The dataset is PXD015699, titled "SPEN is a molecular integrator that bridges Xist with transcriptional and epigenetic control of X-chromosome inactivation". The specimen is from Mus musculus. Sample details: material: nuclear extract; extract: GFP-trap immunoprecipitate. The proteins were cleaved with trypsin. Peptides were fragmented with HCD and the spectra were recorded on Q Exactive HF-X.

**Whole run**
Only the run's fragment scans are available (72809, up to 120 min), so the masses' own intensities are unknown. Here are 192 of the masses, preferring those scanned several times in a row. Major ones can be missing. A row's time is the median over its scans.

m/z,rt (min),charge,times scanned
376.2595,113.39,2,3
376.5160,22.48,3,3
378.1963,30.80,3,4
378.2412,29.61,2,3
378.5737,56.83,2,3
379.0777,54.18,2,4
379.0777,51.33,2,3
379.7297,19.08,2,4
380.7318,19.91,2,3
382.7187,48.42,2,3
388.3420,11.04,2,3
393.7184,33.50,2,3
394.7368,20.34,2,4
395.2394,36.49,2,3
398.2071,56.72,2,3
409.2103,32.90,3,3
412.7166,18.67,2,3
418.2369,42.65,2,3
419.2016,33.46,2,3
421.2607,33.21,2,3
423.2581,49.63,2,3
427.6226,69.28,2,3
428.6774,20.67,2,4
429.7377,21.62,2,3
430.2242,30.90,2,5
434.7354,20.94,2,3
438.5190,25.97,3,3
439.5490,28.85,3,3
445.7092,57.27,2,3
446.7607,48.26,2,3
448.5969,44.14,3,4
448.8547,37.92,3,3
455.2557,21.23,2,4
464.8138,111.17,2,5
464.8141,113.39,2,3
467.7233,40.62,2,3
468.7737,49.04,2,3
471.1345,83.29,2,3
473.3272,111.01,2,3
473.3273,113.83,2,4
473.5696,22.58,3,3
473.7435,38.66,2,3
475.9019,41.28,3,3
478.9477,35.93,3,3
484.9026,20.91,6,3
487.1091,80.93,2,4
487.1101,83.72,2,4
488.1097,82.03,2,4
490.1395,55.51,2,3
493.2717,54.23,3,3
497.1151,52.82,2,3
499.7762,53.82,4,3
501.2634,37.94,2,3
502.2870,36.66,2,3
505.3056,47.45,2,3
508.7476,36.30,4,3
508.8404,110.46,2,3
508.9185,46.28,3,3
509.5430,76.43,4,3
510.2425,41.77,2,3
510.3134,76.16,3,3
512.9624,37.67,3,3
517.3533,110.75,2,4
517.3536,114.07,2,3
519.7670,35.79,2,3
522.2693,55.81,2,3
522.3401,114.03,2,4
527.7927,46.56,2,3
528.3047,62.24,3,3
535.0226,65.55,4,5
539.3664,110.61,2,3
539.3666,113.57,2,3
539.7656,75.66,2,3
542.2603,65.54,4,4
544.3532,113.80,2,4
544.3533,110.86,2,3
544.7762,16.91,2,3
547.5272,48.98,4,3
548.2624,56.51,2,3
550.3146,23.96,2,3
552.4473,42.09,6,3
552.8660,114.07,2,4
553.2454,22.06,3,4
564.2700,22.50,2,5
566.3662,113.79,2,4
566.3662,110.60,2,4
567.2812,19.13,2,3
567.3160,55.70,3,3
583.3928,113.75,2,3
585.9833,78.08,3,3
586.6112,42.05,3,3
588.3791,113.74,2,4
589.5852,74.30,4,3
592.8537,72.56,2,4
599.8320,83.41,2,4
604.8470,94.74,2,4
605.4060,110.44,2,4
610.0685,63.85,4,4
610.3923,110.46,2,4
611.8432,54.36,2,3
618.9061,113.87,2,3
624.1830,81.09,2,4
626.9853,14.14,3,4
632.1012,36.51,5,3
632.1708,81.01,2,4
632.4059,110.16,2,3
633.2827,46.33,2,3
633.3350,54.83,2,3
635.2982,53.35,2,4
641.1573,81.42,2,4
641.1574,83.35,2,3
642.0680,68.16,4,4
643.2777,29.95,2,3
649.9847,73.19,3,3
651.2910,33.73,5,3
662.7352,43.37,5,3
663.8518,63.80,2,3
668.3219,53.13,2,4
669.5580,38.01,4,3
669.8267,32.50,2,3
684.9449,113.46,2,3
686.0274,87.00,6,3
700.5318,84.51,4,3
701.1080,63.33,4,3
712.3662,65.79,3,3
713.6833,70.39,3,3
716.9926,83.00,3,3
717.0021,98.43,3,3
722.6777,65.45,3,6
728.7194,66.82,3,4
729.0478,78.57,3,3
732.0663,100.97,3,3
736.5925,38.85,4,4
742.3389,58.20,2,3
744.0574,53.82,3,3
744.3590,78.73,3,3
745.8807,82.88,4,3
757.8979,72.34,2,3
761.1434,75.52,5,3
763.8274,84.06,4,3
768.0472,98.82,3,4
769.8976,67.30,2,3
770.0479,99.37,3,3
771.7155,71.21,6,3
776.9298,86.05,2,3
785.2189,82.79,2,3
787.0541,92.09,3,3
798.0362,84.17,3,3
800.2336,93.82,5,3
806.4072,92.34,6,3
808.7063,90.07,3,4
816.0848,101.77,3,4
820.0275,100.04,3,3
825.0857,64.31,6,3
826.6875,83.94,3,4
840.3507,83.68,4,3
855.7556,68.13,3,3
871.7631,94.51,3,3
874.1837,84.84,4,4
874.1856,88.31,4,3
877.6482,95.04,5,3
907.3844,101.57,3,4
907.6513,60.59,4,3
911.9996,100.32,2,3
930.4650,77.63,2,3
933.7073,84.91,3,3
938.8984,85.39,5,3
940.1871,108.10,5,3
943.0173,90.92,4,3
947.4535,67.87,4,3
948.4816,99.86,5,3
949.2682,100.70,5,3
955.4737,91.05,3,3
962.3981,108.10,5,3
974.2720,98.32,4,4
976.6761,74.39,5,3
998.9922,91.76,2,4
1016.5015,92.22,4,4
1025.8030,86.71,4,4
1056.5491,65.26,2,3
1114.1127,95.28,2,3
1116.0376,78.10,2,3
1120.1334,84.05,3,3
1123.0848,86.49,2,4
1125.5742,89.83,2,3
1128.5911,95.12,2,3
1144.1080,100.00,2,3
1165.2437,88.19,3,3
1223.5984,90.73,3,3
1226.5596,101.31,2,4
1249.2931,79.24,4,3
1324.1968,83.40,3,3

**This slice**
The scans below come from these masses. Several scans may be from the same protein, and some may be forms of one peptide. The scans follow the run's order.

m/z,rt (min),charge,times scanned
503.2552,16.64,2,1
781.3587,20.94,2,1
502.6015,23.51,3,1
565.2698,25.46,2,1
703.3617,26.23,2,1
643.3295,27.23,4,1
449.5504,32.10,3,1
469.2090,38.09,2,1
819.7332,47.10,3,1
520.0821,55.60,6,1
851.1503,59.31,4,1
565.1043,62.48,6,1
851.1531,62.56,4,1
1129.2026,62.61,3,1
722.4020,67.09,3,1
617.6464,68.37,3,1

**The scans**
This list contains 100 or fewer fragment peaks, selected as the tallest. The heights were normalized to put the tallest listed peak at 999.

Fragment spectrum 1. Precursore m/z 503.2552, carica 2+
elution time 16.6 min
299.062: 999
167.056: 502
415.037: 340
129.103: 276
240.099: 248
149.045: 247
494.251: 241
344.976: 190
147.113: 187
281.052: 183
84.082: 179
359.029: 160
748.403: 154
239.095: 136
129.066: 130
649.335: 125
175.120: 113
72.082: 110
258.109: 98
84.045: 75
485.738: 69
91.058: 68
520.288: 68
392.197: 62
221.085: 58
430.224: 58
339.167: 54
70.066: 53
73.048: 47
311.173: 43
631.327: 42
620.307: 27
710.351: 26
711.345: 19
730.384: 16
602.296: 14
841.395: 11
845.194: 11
What it could be:
1. EQVEKNMK (near certain)
Fragment ions:
- 147.11: y1
- 392.20: y3
- 520.29: y4
- 649.34: y5
- 748.40: y6
- 258.11: b2
- 129.10: y1-H2O
- 631.33: y5-H2O
- 430.22: y7-NH3++
- 240.10: b2-H2O
- 339.17: b3-H2O
- 710.35: b6-H2O
- 841.40: b7-H2O
- 494.25: prec-H2O++
- 72.08: imm. V
- 84.05: imm. E-H2O
- 84.08: imm. K-NH3

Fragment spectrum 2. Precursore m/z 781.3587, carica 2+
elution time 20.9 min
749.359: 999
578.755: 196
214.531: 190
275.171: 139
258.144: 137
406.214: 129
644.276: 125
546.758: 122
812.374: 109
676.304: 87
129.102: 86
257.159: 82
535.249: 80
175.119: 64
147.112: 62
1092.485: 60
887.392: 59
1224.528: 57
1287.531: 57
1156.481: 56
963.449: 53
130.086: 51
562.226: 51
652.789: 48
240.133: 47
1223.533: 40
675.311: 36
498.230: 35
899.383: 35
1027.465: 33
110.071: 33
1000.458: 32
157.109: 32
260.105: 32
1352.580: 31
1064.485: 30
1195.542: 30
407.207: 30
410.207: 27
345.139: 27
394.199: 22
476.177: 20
What it could be:
1. RM[+15.9949]EELHSQEMQK (near certain)
Fragment ions:
- 147.11: y1
- 275.17: y2
- 406.21: y3
- 535.25: y4
- 887.39: y7
- 562.23: b4
- 675.31: b5
- 812.37: b6
- 1027.47: b8
- 578.76: b9++
- 1287.53: b10
- 644.28: b10++
- 129.10: y1-H2O
- 130.09: y1-NH3
- 257.16: y2-H2O
- 258.14: y2-NH3
- 498.23: b4-CH4SO
- 749.36: prec-CH4SO++
- 345.14: int(SQE)
- 476.18: int(SQEM)
- 110.07: imm. H

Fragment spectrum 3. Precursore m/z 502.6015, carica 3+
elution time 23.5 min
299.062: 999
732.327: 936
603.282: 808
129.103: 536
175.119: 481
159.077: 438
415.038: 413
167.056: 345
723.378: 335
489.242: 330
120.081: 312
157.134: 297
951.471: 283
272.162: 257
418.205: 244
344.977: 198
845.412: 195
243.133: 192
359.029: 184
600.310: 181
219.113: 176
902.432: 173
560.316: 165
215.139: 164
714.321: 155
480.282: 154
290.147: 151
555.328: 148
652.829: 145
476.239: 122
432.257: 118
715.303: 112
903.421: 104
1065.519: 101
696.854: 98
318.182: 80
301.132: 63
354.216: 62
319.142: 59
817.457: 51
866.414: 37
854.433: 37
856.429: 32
What it could be:
1. LAQKNPMYQKER (near certain)
Fragment ions:
- 175.12: y1
- 432.26: y3
- 560.32: y4
- 723.38: y5
- 854.43: y6
- 951.47: y7
- 476.24: y7++
- 1065.52: y8
- 696.85: y11++
- 555.33: b5
- 652.83: y10-NH3++
- 318.18: b6-NH3++
- 157.13: a2

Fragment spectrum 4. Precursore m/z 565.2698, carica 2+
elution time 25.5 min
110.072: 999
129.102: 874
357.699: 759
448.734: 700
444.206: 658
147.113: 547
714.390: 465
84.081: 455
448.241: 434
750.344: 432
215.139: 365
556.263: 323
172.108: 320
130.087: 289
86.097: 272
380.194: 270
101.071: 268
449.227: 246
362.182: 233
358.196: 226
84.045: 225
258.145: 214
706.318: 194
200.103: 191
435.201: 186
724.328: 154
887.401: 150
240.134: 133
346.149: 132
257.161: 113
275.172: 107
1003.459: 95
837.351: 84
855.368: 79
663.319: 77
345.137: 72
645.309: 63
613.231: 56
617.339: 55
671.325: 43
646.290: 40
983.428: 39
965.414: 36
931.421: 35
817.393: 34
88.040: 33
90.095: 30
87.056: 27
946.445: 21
Against scan 2, the neutral mass is about 432.18 Da lighter. Recurring here: that scan's y1, y2 and y7. Shifted by that mass: that scan's b6 to 380.19 (b3 here), b10 to 855.37 (b7 here).
What it could be:
1. ELHSQEMQK (near certain)
Fragment ions:
- 147.11: y1
- 275.17: y2
- 663.32: y5
- 750.34: y6
- 887.40: y7
- 444.21: y7++
- 380.19: b3
- 724.33: b6
- 855.37: b7
- 983.43: b8
- 129.10: y1-H2O
- 130.09: y1-NH3
- 257.16: y2-H2O
- 258.15: y2-NH3
- 645.31: y5-H2O
- 646.29: y5-NH3
- 435.20: y7-H2O++
- 362.18: b3-H2O
- 706.32: b6-H2O
- 837.35: b7-H2O
- 965.41: b8-H2O
- 215.14: a2
- 556.26: prec-H2O++
- 84.05: imm. E-H2O
- 84.08: imm. K-NH3
- 86.10: imm. L/I
- 101.07: imm. Q
- 110.07: imm. H

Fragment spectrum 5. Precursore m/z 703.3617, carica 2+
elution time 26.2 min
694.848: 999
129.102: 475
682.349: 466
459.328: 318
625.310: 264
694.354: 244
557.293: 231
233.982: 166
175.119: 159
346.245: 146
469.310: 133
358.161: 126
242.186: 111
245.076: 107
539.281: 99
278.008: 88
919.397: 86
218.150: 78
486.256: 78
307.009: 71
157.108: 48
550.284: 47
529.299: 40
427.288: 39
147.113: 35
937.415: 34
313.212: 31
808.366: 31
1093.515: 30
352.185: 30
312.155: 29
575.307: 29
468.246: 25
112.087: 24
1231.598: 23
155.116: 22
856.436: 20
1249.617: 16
What it could be:
1. RRREEEMMIR (near certain)
Fragment ions:
- 175.12: y1
- 550.28: y4
- 808.37: y6
- 937.42: y7
- 1093.52: y8
- 1249.62: y9
- 625.31: y9++
- 313.21: b2
- 469.31: b3
- 856.44: b6
- 1231.60: b9
- 157.11: y1-H2O
- 919.40: y7-H2O
- 694.35: prec-H2O++
- 694.85: prec-NH3++
- 112.09: imm. R-NH3

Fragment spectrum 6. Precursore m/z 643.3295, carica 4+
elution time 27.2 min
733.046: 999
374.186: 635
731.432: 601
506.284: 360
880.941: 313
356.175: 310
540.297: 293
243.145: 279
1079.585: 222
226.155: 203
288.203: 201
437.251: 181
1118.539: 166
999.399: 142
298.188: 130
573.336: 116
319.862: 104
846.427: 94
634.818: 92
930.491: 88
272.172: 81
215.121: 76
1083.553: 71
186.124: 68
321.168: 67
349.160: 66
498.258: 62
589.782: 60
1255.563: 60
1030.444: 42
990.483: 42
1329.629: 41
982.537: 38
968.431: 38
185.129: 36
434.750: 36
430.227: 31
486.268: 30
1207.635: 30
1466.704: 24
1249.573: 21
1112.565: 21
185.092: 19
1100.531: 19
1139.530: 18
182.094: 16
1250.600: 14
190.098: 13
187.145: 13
What it could be:
1. GGKMPGGPKPGGGPGMGAPGGHPKPPHR (very likely)
Fragment ions:
- 506.28: y4
- 731.43: y6
- 434.75: y7++
- 982.54: y9
- 1079.59: y10
- 540.30: y10++
- 1207.64: y12
- 498.26: y15+++
- 880.94: y19++
- 733.05: y24+++
- 243.15: b3
- 374.19: b4
- 356.18: b4-H2O
- 186.12: int(GK)
- 226.16: int(PK)
- 349.16: int(PGGH)
- 437.25: int(PGGPK)

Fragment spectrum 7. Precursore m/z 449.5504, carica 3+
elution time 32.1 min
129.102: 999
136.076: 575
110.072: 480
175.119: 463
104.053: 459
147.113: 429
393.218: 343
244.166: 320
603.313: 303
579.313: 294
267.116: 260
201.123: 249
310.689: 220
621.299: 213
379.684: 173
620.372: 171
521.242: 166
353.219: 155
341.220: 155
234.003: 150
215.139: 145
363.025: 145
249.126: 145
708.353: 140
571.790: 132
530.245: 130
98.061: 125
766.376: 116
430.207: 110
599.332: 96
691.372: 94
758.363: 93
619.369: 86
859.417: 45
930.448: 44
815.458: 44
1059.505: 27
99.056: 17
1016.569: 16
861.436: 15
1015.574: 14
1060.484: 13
What it could be:
1. SSLEATHDMVTR (near certain)
Fragment ions:
- 175.12: y1
- 621.30: y5
- 758.36: y6
- 379.68: y6++
- 859.42: y7
- 430.21: y7++
- 930.45: y8
- 1059.51: y9
- 530.25: y9++
- 521.24: y9-H2O++
- 104.05: imm. M
- 110.07: imm. H

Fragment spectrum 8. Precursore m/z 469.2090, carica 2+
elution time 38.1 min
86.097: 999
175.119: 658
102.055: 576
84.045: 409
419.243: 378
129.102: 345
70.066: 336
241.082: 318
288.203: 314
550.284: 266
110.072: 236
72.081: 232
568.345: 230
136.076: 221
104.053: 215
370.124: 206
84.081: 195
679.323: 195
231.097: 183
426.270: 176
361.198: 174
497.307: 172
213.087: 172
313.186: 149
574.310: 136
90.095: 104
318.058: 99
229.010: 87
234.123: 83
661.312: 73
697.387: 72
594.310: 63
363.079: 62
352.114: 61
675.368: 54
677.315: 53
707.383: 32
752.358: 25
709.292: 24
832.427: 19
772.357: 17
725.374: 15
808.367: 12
Compared with scan 5, this peptide measures about 468.31 Da lighter. Shared peaks include that scan's y1, y4 and y6.
What it could be:
1. EEEMMIR (near certain)
Fragment ions:
- 175.12: y1
- 288.20: y2
- 419.24: y3
- 550.28: y4
- 679.32: y5
- 808.37: y6
- 661.31: y5-H2O
- 241.08: b2-H2O
- 370.12: b3-H2O
- 102.06: a1
- 231.10: a2
- 84.05: imm. E-H2O
- 86.10: imm. L/I
- 104.05: imm. M

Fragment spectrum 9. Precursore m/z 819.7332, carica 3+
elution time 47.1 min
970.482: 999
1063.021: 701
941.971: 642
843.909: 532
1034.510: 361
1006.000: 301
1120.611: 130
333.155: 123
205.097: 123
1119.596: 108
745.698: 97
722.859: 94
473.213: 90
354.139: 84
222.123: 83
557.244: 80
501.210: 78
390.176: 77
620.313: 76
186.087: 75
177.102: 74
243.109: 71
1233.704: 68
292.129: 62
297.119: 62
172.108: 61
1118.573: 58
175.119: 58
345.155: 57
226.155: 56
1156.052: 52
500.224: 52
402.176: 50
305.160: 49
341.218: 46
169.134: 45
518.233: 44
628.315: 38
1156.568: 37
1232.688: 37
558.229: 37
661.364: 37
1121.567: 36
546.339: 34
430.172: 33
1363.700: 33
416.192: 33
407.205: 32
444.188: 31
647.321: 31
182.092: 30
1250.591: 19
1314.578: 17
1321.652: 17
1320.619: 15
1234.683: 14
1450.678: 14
What it could be:
1. FGQGGAGPVGGQGPR[+14.0157]GMGPGTPAGYGR (very likely)
Fragment ions:
- 175.12: y1
- 620.31: y6
- 722.86: y15++
- 843.91: y18++
- 941.97: y20++
- 970.48: y21++
- 1006.00: y22++
- 1034.51: y23++
- 1063.02: y24++
- 205.10: b2
- 333.16: b3
- 390.18: b4
- 518.23: b6
- 430.17: b5-NH3
- 500.22: b6-H2O
- 501.21: b6-NH3
- 557.24: b7-H2O
- 558.23: b7-NH3
- 177.10: a2
- 305.16: a3
- 186.09: int(GQ)
- 243.11: int(GQG)
- 292.13: int(AGY)

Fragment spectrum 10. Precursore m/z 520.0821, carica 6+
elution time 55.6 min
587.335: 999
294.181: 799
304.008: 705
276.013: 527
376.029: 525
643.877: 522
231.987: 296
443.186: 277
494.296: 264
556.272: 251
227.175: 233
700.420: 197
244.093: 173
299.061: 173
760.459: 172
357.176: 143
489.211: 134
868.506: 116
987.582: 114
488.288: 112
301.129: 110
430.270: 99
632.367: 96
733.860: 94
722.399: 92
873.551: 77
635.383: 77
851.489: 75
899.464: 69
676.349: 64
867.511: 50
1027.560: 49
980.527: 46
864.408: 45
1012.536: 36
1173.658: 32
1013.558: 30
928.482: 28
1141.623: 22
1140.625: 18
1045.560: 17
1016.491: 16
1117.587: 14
What it could be:
1. NMKDAKDKLESEMEDAYHEHQANLLR (toss-up)
Fragment ions:
- 851.49: y7
- 980.53: y8
- 1117.59: y9
- 676.35: y11++
- 733.86: y12++
- 489.21: b4

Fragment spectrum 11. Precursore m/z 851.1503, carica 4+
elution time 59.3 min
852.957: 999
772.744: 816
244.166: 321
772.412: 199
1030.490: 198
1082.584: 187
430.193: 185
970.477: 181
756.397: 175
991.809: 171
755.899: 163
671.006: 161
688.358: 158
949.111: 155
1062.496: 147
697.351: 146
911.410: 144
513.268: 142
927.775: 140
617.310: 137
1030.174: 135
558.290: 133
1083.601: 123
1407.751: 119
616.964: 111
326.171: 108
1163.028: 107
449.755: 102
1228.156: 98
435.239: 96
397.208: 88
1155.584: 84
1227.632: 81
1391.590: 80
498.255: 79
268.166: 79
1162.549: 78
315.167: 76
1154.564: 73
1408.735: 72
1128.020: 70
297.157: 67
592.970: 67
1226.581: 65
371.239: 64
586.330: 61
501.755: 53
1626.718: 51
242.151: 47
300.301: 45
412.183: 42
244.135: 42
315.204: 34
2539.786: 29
What it could be:
1. DAKDKLESEMEDAYHEHQANLLRQDLM[+15.9949]R (very likely)
Fragment ions:
- 435.24: y3
- 755.90: y12++
- 592.97: y14+++
- 970.48: y15++
- 671.01: y16+++
- 1128.02: y18++
- 315.17: b3
- 430.19: b4
- 558.29: b5
- 1391.59: b12
- 371.24: y3-CH4SO
- 297.16: b3-H2O
- 412.18: b4-H2O
- 756.40: y12++ M+1

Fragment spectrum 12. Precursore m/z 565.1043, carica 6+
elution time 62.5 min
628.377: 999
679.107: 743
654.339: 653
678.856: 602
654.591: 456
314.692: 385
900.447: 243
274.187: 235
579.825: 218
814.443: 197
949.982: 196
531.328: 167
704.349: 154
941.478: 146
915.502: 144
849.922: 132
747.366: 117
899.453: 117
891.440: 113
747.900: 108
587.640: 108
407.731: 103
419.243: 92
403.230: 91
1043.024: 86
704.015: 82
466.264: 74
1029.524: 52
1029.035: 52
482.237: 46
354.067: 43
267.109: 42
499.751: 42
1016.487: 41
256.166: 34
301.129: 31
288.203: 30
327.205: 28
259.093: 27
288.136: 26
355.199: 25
Relative to scan 11, this peptide measures about 15.99 Da lighter. Moved by the same mass, divided by the ion's charge: scan 11's y3 to 419.24, y12++ to 747.90, y14+++ to 587.64.
What it could be:
1. DAKDKLESEMEDAYHEHQANLLRQDLMR (very likely)
Fragment ions:
- 419.24: y3
- 466.26: y7++
- 579.83: y9++
- 747.90: y12++
- 587.64: y14+++
- 704.02: y17+++
- 1016.49: b9
- 654.34: b6-NH3
- 499.75: b9-H2O++
- 704.35: y17+++ M+1
Looks chimeric with: IVDQIRPDRQTLMWSATWPKEVR [z=5] - y2 274.19, y3 403.23, y4 531.33, y5 628.38, y7 915.50

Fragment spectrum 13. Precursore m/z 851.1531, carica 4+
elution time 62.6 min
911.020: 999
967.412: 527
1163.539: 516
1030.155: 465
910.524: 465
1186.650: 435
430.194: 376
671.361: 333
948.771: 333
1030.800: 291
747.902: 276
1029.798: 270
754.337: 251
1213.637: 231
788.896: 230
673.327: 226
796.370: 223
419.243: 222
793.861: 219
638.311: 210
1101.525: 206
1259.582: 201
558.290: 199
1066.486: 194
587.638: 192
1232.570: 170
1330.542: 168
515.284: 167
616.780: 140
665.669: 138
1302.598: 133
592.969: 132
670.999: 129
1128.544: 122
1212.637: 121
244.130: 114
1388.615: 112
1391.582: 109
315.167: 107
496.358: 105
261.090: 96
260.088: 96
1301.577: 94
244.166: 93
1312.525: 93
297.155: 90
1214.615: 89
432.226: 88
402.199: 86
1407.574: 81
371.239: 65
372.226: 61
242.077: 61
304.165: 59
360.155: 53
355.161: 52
Same precursor as scan 11, but 3 min later. A modification may sit on another residue here, which would move the fragments between the two sites. The peaks in common include scan 11's b3, b4 and b5.
What it could be:
1. DAKDKLESEM[+15.9949]EDAYHEHQANLLRQDLMR (very likely)
Fragment ions:
- 419.24: y3
- 747.90: y12++
- 587.64: y14+++
- 665.67: y16+++
- 1301.58: y21++
- 948.77: y23+++
- 1029.80: y25+++
- 315.17: b3
- 430.19: b4
- 558.29: b5
- 671.36: b6
- 1163.54: b10
- 1407.57: b12
- 1212.64: y10-NH3
- 297.16: b3-H2O
- 402.20: a4
- 372.23: int(KDK)

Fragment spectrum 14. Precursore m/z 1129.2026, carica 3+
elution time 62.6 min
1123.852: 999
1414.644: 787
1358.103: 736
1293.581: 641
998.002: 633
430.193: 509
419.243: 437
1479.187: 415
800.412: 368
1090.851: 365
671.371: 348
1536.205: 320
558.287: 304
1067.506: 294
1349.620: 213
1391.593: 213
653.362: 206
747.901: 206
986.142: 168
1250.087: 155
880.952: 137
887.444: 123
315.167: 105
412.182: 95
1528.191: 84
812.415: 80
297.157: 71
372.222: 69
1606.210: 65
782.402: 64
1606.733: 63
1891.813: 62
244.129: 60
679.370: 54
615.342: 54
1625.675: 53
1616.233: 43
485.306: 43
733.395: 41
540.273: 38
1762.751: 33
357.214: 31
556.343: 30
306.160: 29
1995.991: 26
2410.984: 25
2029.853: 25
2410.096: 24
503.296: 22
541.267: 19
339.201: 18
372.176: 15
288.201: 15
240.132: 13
Against scan 11, this peptide measures about 15.99 Da lighter. The peaks in common include scan 11's b3, b4, b5 and b12. Moved by the same mass, divided by the ion's charge: scan 11's y3 to 419.24, y12++ to 747.90.
What it could be:
1. DAKDKLESEMEDAYHEHQANLLRQDLMR (near certain)
Fragment ions:
- 306.16: y2
- 419.24: y3
- 615.34: y10++
- 679.37: y11++
- 747.90: y12++
- 812.42: y13++
- 880.95: y14++
- 998.00: y16++
- 1250.09: y20++
- 1293.58: y21++
- 1358.10: y22++
- 1414.64: y23++
- 1536.21: y25++
- 1090.85: y27+++
- 315.17: b3
- 430.19: b4
- 558.29: b5
- 671.37: b6
- 800.41: b7
- 887.44: b8
- 1391.59: b12
- 1625.68: b14
- 1762.75: b15
- 1891.81: b16
- 297.16: b3-H2O
- 412.18: b4-H2O
- 540.27: b5-H2O
- 541.27: b5-NH3
- 653.36: b6-H2O
- 782.40: b7-H2O
- 244.13: int(KD)
- 357.21: int(DKL)
- 372.22: int(KDK)
- 485.31: int(KDKL)

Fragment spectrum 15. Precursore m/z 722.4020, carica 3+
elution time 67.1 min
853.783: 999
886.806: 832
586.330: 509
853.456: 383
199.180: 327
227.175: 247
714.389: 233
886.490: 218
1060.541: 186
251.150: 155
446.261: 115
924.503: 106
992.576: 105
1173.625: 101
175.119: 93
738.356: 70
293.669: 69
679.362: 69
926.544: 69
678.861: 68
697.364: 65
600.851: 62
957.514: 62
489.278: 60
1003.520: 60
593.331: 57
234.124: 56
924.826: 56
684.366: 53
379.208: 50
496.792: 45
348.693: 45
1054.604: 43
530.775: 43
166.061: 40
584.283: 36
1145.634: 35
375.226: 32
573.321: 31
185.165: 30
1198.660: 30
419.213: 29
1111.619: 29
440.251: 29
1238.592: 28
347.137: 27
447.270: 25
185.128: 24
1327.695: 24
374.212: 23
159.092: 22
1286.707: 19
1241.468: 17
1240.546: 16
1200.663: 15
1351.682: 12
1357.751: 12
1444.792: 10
What it could be:
1. ITRQEFIDGILASKFPTTK (very likely)
Fragment ions:
- 446.26: y4
- 593.33: y5
- 440.25: y8++
- 992.58: y9
- 496.79: y9++
- 1003.52: b8
- 1060.54: b9
- 530.78: b9++
- 1173.63: b10
- 1286.71: b11
- 1357.75: b12
- 1444.79: b13
- 1145.63: a10

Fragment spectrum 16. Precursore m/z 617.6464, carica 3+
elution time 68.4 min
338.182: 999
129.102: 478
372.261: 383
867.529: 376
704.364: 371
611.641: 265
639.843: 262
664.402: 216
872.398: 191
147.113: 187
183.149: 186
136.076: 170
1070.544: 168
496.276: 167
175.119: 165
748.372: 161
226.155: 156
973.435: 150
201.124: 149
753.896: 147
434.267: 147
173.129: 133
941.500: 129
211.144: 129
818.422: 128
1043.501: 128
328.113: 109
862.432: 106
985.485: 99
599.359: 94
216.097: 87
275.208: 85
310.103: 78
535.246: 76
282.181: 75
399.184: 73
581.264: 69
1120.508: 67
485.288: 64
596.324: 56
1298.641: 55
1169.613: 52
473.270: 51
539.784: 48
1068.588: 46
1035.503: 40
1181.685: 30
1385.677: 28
What it could be:
1. QSEVESIQEVLRDYR (near certain)
Fragment ions:
- 175.12: y1
- 338.18: y2
- 539.78: y8++
- 596.32: y9++
- 639.84: y10++
- 704.36: y11++
- 753.90: y12++
- 818.42: y13++
- 216.10: b2
- 328.11: b3-NH3
- 748.37: b13-H2O++
- 611.64: prec-H2O+++
- 136.08: imm. Y
Looks chimeric with: APM[+15.9949]GPLTMGLPLAVDPKK [z=3] - y1 147.11, y2 275.21, y3 372.26, y8 867.53, b9 872.40, b10 985.49

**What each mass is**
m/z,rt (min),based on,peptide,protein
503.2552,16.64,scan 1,EQVEKNMK,Sfpq
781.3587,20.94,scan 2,RM[+15.9949]EELHSQEMQK,Sfpq
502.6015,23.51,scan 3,LAQKNPMYQKER,Sfpq
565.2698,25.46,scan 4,ELHSQEMQK,Sfpq
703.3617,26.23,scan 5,RRREEEMMIR,Sfpq
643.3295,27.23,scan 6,GGKMPGGPKPGGGPGMGAPGGHPKPPHR,Sfpq
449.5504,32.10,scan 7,SSLEATHDMVTR,Macf1
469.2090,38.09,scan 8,EEEMMIR,Sfpq
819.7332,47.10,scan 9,FGQGGAGPVGGQGPR[+14.0157]GMGPGTPAGYGR,Sfpq
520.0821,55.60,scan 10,NMKDAKDKLESEMEDAYHEHQANLLR (uncertain),"Sfpq, if the peptide is right"
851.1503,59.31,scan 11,DAKDKLESEMEDAYHEHQANLLRQDLM[+15.9949]R,Sfpq
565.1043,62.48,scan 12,DAKDKLESEMEDAYHEHQANLLRQDLMR,Sfpq
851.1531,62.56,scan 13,DAKDKLESEM[+15.9949]EDAYHEHQANLLRQDLMR,Sfpq
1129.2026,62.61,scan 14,DAKDKLESEMEDAYHEHQANLLRQDLMR,Sfpq
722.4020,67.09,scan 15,ITRQEFIDGILASKFPTTK,Macf1
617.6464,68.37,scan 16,QSEVESIQEVLRDYR,Macf1

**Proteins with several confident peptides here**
- Scans 1, 2, 3, 4, 5, 6, 8, 9, 11, 12, 13 and 14: 9 peptides of Splicing factor, proline- and glutamine-rich (Sfpq, Q8VIJ6). These scans cover residues 201-228, 455-466, 498-533, 540-551, 564-573 and 659-685 of its 699 residues. Scan 10 may belong here too.
- Scans 7, 15 and 16: 3 peptides of Microtubule-actin cross-linking factor 1, isoforms 1/2/3/4 (Macf1, Q9QXZ0). These scans cover residues 1267-1281, 4129-4140 and 7021-7039 of its 7354 residues.